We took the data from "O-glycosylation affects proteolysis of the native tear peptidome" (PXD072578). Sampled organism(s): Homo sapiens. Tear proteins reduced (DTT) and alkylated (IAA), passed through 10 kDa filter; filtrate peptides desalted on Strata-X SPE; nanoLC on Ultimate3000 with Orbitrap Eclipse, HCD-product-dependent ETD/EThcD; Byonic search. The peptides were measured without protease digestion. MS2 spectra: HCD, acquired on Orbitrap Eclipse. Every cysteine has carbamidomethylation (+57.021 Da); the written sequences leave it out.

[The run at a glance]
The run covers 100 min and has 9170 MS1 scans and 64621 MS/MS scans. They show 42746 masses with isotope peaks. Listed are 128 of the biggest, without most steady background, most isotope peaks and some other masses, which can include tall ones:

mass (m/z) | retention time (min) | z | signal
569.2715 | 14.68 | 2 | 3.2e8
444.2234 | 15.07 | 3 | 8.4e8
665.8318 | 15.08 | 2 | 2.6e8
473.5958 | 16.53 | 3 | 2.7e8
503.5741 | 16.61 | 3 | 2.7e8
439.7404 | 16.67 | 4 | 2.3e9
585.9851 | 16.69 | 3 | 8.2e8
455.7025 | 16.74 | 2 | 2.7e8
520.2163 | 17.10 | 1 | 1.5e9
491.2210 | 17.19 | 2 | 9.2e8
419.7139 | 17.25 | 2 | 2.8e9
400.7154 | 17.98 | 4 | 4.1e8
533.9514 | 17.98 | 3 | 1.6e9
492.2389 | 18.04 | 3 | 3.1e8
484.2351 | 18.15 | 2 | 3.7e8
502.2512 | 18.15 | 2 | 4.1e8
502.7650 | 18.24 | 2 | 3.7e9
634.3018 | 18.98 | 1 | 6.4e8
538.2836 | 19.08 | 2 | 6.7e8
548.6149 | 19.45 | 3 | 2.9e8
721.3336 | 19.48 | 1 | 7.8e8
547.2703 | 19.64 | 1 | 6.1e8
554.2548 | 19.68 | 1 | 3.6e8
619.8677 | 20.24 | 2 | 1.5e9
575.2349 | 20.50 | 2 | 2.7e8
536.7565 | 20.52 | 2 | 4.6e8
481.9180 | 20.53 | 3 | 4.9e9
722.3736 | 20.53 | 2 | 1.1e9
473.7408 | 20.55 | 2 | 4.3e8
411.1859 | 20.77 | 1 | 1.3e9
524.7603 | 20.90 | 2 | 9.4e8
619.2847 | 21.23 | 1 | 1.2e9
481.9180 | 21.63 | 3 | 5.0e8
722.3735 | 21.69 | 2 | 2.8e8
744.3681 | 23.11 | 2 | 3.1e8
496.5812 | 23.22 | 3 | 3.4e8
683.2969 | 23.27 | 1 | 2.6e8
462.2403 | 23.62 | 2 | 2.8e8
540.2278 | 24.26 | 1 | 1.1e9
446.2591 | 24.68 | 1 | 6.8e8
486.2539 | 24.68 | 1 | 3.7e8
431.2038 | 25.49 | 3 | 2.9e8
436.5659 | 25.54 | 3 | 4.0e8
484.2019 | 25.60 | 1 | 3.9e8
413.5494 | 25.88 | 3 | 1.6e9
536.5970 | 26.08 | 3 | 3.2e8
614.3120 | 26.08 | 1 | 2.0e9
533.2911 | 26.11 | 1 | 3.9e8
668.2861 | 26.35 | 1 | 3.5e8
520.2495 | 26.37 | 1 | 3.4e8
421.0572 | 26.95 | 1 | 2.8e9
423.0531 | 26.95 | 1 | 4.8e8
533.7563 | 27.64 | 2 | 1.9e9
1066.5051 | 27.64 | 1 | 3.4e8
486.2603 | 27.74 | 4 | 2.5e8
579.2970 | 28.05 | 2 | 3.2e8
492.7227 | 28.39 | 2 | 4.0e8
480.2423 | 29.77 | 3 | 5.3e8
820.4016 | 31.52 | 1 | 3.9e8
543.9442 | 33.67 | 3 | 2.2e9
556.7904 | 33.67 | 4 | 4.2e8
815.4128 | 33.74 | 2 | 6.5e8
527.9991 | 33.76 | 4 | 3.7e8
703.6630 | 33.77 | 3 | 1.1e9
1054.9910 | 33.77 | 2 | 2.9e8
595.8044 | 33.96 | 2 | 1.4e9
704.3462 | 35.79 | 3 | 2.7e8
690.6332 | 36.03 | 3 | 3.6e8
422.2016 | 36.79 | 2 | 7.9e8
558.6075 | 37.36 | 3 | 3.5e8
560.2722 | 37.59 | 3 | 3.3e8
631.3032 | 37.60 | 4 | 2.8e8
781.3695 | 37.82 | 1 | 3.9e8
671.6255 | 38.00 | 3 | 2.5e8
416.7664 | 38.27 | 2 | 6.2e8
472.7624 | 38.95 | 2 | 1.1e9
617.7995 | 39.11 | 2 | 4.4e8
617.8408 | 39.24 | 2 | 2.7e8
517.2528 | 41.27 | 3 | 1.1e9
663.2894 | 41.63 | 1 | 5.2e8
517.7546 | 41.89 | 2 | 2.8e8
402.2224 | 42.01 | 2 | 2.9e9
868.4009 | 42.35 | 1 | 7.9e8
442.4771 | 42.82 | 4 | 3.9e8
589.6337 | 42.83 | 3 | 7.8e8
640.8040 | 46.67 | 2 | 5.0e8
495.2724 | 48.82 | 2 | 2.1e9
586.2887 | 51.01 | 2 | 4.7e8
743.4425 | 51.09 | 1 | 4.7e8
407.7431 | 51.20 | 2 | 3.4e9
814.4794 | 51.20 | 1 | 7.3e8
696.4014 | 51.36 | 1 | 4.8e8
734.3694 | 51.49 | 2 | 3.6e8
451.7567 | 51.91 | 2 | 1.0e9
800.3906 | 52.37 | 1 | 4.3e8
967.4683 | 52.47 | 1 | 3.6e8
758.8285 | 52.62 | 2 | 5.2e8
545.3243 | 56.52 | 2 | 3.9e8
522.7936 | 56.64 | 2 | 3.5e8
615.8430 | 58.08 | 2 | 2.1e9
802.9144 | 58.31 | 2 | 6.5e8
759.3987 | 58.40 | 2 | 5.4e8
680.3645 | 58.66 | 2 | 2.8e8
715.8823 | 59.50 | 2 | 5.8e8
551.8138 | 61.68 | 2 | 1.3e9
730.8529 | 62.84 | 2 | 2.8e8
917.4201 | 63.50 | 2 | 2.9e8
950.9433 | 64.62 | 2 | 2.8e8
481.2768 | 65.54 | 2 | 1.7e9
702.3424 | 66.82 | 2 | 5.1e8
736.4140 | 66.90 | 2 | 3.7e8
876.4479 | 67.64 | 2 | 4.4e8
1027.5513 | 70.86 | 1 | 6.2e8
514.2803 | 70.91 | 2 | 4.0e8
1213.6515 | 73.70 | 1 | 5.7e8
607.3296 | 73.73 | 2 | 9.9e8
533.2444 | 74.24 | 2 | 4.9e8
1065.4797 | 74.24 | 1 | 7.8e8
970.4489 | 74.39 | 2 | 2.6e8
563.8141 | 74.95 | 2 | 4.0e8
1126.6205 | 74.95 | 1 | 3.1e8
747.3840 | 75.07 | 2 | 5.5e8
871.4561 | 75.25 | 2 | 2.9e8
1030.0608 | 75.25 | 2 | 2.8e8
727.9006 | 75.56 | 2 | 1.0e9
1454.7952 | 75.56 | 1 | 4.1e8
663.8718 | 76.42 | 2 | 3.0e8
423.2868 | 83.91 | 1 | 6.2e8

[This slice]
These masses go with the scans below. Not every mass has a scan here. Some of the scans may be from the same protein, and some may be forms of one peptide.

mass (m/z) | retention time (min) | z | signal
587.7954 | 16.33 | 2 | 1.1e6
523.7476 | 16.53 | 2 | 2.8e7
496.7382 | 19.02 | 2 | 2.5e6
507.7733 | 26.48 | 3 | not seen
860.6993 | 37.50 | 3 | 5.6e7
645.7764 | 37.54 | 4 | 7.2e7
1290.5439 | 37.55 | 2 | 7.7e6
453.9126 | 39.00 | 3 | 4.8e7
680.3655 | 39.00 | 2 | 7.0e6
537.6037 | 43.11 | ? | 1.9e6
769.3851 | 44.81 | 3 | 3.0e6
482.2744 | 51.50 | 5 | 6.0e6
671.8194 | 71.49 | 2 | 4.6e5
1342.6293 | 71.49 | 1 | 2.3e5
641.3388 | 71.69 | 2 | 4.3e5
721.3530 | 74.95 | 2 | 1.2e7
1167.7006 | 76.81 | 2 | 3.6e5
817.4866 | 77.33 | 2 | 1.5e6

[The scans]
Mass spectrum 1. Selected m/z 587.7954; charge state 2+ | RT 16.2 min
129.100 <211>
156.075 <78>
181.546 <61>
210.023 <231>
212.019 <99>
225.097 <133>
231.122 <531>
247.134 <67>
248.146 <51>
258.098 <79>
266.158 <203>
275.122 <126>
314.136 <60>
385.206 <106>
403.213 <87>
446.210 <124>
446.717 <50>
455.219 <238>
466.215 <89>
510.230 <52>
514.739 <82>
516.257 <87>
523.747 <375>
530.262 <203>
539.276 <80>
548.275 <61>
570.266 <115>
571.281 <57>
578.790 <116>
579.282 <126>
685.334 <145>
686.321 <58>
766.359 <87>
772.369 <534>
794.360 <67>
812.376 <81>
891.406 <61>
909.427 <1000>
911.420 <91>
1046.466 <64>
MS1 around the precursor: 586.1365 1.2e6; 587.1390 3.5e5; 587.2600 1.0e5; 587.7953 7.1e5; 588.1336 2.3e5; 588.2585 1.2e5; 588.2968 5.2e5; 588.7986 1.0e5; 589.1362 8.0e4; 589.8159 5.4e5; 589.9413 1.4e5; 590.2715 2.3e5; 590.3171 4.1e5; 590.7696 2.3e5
Possible identities:
  KHHSHREFP	99%
From: Histatin-1 (HTN1, P15515)
Annotated peaks: 548.275 = y4, 685.334 = y5, 772.369 = y6, 909.427 = y7, 455.219 = y7++, 1046.466 = y8, 523.747 = y8++, 266.158 = b2, 403.213 = b3, 530.262 = b8++, 891.406 = y7-H2O, 446.210 = y7-H2O++, 514.739 = y8-H2O++, 248.146 = b2-H2O, 385.206 = b3-H2O, 578.790 = precursor-H2O++, 579.282 = precursor-NH3++, 225.097 = HS internal, 275.122 = HH internal

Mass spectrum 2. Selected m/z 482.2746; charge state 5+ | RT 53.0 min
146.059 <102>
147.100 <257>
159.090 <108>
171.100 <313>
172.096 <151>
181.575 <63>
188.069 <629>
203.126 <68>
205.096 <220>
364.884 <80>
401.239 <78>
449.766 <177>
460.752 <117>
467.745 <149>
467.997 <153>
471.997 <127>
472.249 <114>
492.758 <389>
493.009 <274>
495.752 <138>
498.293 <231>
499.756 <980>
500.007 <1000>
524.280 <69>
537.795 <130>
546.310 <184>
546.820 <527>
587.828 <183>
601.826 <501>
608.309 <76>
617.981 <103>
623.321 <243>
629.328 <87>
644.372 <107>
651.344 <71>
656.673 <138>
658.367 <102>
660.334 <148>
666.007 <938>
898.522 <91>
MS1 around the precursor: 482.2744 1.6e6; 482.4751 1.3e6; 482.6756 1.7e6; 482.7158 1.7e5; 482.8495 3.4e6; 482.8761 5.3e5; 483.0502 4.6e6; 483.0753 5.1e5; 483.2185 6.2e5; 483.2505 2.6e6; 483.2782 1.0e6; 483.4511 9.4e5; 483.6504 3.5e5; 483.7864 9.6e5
Possible identities:
  FSRRPYLPGQLPPPPLYRPR	90%
From: Opiorphin prepropeptide (OPRPN, Q99935)
Annotated peaks: 401.239 = y6++, 898.522 = y7, 449.766 = y7++, 498.293 = y8++, 546.820 = y9++, 364.884 = y9+++, 537.795 = b9++, 601.826 = b10++, 658.367 = b11++

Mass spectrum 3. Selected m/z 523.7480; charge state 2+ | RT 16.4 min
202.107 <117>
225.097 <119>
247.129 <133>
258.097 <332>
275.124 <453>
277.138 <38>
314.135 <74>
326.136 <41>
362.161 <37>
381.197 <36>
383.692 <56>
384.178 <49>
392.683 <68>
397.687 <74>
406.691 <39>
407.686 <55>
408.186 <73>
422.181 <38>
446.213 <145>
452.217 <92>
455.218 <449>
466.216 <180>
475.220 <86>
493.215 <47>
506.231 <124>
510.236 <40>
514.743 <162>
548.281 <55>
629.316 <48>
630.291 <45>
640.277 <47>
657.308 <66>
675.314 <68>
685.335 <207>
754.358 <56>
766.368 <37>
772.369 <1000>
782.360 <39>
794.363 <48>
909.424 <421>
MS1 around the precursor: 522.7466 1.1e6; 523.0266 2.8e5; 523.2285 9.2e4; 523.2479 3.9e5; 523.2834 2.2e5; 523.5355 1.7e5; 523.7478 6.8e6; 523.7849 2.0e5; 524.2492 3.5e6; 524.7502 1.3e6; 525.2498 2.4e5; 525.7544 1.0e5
Against scan 1, the neutral mass is about 128.09 Da lighter. The peaks in common include scan 1's y4, y5, y6, y7 and y7++. Shifted by that mass, divided by the ion's charge: scan 1's b3 to 275.124 (b2 here), b8++ to 466.216 (b7++ here).
Possible identities:
  HHSHREFP	99%
From: Histatin-1 (HTN1, P15515)
Annotated peaks: 548.281 = y4, 685.335 = y5, 772.369 = y6, 909.424 = y7, 455.218 = y7++, 275.124 = b2, 392.683 = b6++, 466.216 = b7++, 754.358 = y6-H2O, 446.213 = y7-H2O++, 247.129 = a2, 514.743 = precursor-H2O++, 225.097 = HS internal, 381.197 = SHR internal

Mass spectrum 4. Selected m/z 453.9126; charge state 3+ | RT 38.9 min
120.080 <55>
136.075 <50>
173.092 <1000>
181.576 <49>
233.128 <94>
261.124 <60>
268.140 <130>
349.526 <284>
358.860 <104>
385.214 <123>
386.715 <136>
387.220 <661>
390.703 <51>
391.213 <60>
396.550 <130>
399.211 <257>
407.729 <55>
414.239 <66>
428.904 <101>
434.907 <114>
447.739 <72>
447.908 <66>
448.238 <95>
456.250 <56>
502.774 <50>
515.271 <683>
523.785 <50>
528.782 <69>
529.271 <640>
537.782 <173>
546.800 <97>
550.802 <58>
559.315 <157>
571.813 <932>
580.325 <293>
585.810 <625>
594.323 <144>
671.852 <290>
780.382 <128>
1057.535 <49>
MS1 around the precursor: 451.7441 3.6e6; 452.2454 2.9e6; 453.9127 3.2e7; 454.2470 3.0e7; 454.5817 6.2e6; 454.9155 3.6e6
Possible identities:
  [Gln->pyro-Glu]-QRFSRRPYLPG	99%
From: Opiorphin prepropeptide (OPRPN, Q99935)
Annotated peaks: 173.092 = y2, 546.800 = y9++, 268.140 = b2, 456.250 = b7++, 537.782 = b8++, 594.323 = b9++, 399.211 = b6-NH3++, 447.739 = b7-NH3++, 1057.535 = b8-NH3, 528.782 = b8-H2O++, 529.271 = b8-NH3++, 585.810 = b9-NH3++, 447.908 = precursor-H2O+++, 448.238 = precursor-NH3+++, 233.128 = PY-CO internal, 261.124 = PY internal, 120.080 = Imm-F, 136.075 = Imm-Y

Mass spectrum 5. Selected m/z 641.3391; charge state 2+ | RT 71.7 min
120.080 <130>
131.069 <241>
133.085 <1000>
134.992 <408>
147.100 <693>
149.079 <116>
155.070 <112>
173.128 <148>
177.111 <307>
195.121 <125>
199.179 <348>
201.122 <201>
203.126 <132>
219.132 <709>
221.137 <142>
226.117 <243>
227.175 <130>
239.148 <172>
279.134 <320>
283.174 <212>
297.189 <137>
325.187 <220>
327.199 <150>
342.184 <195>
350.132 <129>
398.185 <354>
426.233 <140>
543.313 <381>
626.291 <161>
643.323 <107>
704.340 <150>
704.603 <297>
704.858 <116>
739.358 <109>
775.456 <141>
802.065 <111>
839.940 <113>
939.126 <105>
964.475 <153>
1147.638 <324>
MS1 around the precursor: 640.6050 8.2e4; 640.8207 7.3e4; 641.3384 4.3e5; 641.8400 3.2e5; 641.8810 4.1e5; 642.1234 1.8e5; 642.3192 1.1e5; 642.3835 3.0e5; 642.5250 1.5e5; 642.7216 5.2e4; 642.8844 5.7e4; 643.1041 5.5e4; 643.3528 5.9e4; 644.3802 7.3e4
Possible identities:
  LISDFYPGAVTV	90%
From: Immunoglobulin lambda-1 light chain (P0DOX8) (or a close relative)
Annotated peaks: 219.132 = y2, 543.313 = y6, 227.175 = b2, 739.358 = b6, 964.475 = b9, 201.122 = y2-H2O, 199.179 = a2, 226.117 = PGA internal, 325.187 = PGAV internal, 350.132 = SDF internal, 426.233 = PGAVT internal, 120.080 = Imm-F

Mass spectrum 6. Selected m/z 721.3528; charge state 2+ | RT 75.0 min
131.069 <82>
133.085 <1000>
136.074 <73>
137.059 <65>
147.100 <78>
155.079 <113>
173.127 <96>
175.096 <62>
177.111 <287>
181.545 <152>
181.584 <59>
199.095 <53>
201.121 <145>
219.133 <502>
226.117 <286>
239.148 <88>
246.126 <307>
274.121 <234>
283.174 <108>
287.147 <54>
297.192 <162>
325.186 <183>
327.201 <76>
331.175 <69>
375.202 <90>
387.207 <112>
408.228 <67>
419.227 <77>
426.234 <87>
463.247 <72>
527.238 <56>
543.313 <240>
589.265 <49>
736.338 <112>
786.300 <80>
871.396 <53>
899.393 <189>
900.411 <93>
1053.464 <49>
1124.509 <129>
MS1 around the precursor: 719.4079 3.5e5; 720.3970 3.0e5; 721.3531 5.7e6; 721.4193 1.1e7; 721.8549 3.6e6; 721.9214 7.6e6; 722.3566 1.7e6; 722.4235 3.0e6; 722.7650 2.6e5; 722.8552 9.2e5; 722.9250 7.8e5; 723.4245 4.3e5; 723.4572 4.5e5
Against scan 5, the neutral mass is about 160.03 Da heavier. The peaks in common include scan 5's y2 and y6. Moved by the same mass: scan 5's b2 to 387.207 (b3 here), b6 to 899.393 (b7 here), b9 to 1124.509 (b10 here).
Possible identities:
  CLISDFYPGAVTV	99%
From: Immunoglobulin lambda-1 light chain (P0DOX8) (or a close relative)
Annotated peaks: 219.133 = y2, 543.313 = y6, 274.121 = b2, 387.207 = b3, 589.265 = b5, 736.338 = b6, 899.393 = b7, 1053.464 = b9, 1124.509 = b10, 201.121 = y2-H2O, 246.126 = a2, 871.396 = a7, 226.117 = PGA internal, 325.186 = PGAV internal, 426.234 = PGAVT internal, 136.074 = Imm-Y

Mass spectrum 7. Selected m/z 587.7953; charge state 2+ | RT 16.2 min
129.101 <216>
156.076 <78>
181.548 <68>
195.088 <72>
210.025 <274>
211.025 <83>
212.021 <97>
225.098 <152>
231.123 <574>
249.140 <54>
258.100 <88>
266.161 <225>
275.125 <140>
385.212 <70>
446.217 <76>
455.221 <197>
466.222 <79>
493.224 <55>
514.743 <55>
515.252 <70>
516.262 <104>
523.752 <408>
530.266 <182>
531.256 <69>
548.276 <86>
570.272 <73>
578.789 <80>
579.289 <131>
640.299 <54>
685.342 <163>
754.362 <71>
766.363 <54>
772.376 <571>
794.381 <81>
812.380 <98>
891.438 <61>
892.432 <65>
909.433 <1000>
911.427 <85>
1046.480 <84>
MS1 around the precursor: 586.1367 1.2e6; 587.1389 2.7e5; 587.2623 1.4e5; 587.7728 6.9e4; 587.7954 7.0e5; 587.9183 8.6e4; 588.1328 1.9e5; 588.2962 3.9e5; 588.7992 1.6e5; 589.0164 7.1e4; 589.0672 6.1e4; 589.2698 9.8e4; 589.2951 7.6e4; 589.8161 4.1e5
Same precursor as scan 1 and at about the same time. The peaks in common include that scan's b2, b8++, y4, y5, y6, y7, y7++ and y8++.
Possible identities:
  KHHSHREFP	99%
From: Histatin-1 (HTN1, P15515)
Annotated peaks: 548.276 = y4, 685.342 = y5, 772.376 = y6, 909.433 = y7, 455.221 = y7++, 523.752 = y8++, 266.161 = b2, 530.266 = b8++, 531.256 = y4-NH3, 754.362 = y6-H2O, 446.217 = y7-H2O++, 514.743 = y8-H2O++, 385.212 = b3-H2O, 578.789 = precursor-H2O++, 579.289 = precursor-NH3++, 225.098 = HS internal, 275.125 = HH internal

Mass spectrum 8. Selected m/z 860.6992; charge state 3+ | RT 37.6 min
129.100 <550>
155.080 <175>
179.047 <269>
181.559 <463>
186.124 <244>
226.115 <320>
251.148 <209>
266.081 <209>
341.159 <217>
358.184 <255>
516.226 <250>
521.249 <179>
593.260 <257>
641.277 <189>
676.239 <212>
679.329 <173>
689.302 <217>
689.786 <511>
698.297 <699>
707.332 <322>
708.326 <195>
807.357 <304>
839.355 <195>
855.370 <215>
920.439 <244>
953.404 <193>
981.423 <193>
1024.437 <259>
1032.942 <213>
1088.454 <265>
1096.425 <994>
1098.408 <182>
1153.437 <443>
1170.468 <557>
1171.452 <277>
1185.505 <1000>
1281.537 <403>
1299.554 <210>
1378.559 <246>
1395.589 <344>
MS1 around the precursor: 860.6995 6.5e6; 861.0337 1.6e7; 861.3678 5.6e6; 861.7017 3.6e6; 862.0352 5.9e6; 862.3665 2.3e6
Possible identities: no reliable match

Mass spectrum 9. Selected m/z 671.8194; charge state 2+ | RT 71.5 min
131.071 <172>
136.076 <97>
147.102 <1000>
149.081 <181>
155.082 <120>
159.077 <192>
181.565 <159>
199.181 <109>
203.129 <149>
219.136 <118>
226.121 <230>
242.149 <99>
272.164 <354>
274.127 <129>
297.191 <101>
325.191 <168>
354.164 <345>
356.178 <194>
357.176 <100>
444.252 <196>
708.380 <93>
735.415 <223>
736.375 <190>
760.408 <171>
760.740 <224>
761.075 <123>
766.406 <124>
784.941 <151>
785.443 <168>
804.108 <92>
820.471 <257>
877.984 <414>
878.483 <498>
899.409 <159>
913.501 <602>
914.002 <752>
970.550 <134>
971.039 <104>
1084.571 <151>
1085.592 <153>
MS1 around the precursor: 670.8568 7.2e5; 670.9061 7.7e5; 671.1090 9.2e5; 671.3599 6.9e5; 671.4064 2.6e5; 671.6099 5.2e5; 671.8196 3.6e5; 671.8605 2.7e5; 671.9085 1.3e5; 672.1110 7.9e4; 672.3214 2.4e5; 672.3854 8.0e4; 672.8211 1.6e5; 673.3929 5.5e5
Against scan 6, this peptide measures about 99.07 Da lighter. Shared peaks include that scan's b2 and b7. Moved by the same mass: that scan's y6 to 444.252 (y5 here).
Possible identities:
  CLISDFYPGAVT	85%
From: Immunoglobulin lambda-1 light chain (P0DOX8) (or a close relative)
Annotated peaks: 219.136 = y2, 444.252 = y5, 274.127 = b2, 899.409 = b7, 272.164 = y3-H2O, 736.375 = y7-H2O, 136.076 = Imm-Y

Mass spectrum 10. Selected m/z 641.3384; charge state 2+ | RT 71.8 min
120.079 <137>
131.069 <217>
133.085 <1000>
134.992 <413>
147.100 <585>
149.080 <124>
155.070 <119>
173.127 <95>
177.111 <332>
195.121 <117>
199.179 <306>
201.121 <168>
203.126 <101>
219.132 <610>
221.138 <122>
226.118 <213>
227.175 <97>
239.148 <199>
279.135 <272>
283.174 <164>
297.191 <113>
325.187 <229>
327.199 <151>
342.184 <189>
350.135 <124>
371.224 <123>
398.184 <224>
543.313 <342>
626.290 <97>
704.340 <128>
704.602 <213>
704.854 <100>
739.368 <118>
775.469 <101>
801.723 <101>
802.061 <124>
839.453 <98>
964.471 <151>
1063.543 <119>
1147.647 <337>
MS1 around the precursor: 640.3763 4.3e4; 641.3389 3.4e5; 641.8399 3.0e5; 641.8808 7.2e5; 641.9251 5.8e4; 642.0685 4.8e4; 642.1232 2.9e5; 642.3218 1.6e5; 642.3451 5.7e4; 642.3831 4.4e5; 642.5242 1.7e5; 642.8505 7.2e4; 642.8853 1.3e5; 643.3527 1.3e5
The same precursor as scan 5 and at about the same time. Recurring here: scan 5's b2, b6, b9, y2 and y6.
Possible identities:
  LISDFYPGAVTV	90%
From: Immunoglobulin lambda-1 light chain (P0DOX8) (or a close relative)
Annotated peaks: 219.132 = y2, 543.313 = y6, 227.175 = b2, 739.368 = b6, 964.471 = b9, 1063.543 = b10, 201.121 = y2-H2O, 371.224 = y4-H2O, 199.179 = a2, 226.118 = PGA internal, 325.187 = PGAV internal, 350.135 = SDF internal, 120.079 = Imm-F

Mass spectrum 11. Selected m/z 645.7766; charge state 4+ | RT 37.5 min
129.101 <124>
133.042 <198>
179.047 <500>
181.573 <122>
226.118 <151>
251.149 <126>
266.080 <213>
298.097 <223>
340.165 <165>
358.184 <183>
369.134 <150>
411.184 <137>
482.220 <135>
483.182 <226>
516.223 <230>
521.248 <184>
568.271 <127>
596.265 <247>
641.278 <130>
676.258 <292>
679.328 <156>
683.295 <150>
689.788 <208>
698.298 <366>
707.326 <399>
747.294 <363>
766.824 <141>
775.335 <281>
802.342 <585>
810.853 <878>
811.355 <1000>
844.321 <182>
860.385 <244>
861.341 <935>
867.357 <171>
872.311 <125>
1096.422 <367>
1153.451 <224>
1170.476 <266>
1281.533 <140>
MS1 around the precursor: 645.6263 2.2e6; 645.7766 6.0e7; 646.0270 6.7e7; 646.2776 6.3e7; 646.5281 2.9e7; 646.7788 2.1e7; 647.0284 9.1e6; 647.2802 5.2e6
Possible identities:
  CHAGGRERTCNPVYEKYCADH	90%
From: Neurogenic locus notch homolog protein 3 (NOTCH3, Q9UM47)
Annotated peaks: 1281.533 = y10, 641.278 = y10++, 698.298 = y11++, 298.097 = b2, 369.134 = b3, 483.182 = b5, 689.788 = b12-H2O++, 133.042 = a1

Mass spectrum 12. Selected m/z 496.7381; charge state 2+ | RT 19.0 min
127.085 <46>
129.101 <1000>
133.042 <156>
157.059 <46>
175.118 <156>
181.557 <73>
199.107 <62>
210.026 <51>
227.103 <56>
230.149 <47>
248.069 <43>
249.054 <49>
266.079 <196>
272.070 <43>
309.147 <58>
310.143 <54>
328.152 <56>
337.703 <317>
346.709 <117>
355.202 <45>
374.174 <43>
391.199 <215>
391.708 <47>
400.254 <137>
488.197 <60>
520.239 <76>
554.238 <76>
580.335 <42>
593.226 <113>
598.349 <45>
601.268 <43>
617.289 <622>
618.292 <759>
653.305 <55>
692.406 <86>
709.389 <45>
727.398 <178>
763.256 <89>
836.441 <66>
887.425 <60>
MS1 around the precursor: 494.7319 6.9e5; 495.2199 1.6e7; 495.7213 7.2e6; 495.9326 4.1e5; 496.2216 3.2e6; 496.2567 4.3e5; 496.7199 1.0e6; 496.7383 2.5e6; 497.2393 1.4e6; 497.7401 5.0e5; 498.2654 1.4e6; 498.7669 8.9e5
Possible identities:
  KTVAPTECS	99%
From: Immunoglobulin lambda-1 light chain (P0DOX8) (or a close relative)
Annotated peaks: 266.079 = y2, 593.226 = y5, 230.149 = b2, 400.254 = b4, 598.349 = b6, 727.398 = b7, 887.425 = b8, 248.069 = y2-H2O, 709.389 = b7-H2O, 133.042 = Imm-C(cam)

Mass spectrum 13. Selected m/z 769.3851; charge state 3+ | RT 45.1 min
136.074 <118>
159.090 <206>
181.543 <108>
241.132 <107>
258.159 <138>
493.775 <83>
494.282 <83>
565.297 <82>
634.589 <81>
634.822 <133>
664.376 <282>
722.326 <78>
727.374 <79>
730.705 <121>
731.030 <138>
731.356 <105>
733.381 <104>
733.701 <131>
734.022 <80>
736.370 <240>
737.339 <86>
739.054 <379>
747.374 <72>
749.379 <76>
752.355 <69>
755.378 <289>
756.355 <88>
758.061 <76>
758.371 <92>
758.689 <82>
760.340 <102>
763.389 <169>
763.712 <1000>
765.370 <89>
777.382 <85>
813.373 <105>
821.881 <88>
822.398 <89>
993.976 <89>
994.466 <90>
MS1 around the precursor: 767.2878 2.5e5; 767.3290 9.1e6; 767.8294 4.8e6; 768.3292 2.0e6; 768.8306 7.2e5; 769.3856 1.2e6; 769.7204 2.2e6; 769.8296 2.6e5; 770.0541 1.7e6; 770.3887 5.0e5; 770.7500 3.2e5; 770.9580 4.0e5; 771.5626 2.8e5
Possible identities: unassigned

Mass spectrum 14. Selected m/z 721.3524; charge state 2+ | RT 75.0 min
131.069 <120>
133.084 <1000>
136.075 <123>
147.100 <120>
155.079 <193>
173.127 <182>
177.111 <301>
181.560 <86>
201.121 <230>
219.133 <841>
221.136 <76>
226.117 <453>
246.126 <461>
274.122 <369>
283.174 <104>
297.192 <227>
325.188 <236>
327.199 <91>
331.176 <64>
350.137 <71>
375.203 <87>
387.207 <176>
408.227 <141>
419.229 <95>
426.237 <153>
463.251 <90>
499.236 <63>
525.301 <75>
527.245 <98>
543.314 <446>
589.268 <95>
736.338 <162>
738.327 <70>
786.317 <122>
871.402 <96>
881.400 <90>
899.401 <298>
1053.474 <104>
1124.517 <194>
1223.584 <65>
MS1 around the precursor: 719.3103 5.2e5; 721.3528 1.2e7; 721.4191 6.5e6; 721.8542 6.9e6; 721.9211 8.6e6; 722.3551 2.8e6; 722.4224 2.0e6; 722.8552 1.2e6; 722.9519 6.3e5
Same precursor as scan 6 and at about the same time. Shared peaks include scan 6's b3, b5, b6, b7, b9, b10, y2 and y6.
Possible identities:
  CLISDFYPGAVTV	99%
From: Immunoglobulin lambda-1 light chain (P0DOX8) (or a close relative)
Annotated peaks: 219.133 = y2, 543.314 = y6, 274.122 = b2, 387.207 = b3, 589.268 = b5, 736.338 = b6, 899.401 = b7, 1053.474 = b9, 1124.517 = b10, 1223.584 = b11, 201.121 = y2-H2O, 525.301 = y6-H2O, 881.400 = b7-H2O, 246.126 = a2, 871.402 = a7, 226.117 = PGA internal, 325.188 = PGAV internal, 350.137 = SDF internal, 426.237 = PGAVT internal, 136.075 = Imm-Y

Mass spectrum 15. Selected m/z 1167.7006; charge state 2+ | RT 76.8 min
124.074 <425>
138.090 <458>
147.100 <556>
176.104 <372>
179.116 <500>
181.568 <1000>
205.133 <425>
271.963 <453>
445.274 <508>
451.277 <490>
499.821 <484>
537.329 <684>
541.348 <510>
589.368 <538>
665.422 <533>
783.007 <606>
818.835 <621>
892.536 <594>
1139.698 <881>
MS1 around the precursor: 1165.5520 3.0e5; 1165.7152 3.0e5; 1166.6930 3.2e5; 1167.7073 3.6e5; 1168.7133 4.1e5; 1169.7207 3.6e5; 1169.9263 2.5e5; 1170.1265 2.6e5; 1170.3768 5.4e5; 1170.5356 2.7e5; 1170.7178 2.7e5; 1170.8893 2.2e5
Possible identities: not identified

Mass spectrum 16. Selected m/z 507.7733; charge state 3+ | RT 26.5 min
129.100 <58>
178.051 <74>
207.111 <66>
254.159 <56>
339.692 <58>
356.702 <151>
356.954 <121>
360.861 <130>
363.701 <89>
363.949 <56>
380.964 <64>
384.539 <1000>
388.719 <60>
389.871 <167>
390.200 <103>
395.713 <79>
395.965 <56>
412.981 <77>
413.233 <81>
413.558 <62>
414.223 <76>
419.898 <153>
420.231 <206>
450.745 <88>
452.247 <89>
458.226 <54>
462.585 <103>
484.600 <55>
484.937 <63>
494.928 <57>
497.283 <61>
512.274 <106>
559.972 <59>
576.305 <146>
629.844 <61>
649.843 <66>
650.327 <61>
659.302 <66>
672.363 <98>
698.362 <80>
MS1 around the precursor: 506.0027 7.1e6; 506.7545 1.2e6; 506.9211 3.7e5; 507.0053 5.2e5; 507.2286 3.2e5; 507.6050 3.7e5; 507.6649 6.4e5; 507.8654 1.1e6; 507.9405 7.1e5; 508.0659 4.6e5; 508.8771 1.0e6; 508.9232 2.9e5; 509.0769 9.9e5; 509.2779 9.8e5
Possible identities: unassigned

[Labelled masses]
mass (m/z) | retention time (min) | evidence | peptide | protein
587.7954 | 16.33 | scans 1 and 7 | KHHSHREFP | HTN1
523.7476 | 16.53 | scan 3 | HHSHREFP | HTN1
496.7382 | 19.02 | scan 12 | KTVAPTECS | Immunoglobulin lambda-1 light chain (P0DOX8) (or a close relative)
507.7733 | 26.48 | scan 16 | not assigned | -
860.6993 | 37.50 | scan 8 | not assigned | -
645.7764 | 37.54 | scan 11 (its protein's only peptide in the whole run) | CHAGGRERTCNPVYEKYCADH | NOTCH3 (rests on one peptide)
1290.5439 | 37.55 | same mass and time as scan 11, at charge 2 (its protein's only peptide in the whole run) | CHAGGRERTCNPVYEKYCADH | NOTCH3 (rests on one peptide)
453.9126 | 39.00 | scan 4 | [Gln->pyro-Glu]-QRFSRRPYLPG | OPRPN
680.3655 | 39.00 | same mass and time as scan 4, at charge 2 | [Gln->pyro-Glu]-QRFSRRPYLPG | OPRPN
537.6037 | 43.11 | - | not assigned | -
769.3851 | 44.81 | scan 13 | not assigned | -
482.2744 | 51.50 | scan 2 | FSRRPYLPGQLPPPPLYRPR | OPRPN
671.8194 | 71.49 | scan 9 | CLISDFYPGAVT | Immunoglobulin lambda-1 light chain (P0DOX8) (or a close relative)
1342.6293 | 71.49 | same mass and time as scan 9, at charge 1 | CLISDFYPGAVT | Immunoglobulin lambda-1 light chain (P0DOX8) (or a close relative)
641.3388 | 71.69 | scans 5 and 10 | LISDFYPGAVTV | Immunoglobulin lambda-1 light chain (P0DOX8) (or a close relative)
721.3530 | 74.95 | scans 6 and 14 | CLISDFYPGAVTV | Immunoglobulin lambda-1 light chain (P0DOX8) (or a close relative)
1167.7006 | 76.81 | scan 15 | not assigned | -
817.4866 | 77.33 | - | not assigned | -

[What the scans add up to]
- Scans 1, 3 and 7: 2 peptides of Histatin-1 (HTN1, P15515). These scans cover residues 36-44 of its 57 residues.
- Scans 2 and 4: 2 peptides of Opiorphin prepropeptide (OPRPN, Q99935). These scans cover residues 22-43 of its 248 residues.
- Scans 5, 6, 9, 10, 12 and 14: 4 peptides of Immunoglobulin lambda-1 light chain (P0DOX8). These scans cover residues 138-150 and 208-216 of its 216 residues. Each could also come from a close relative.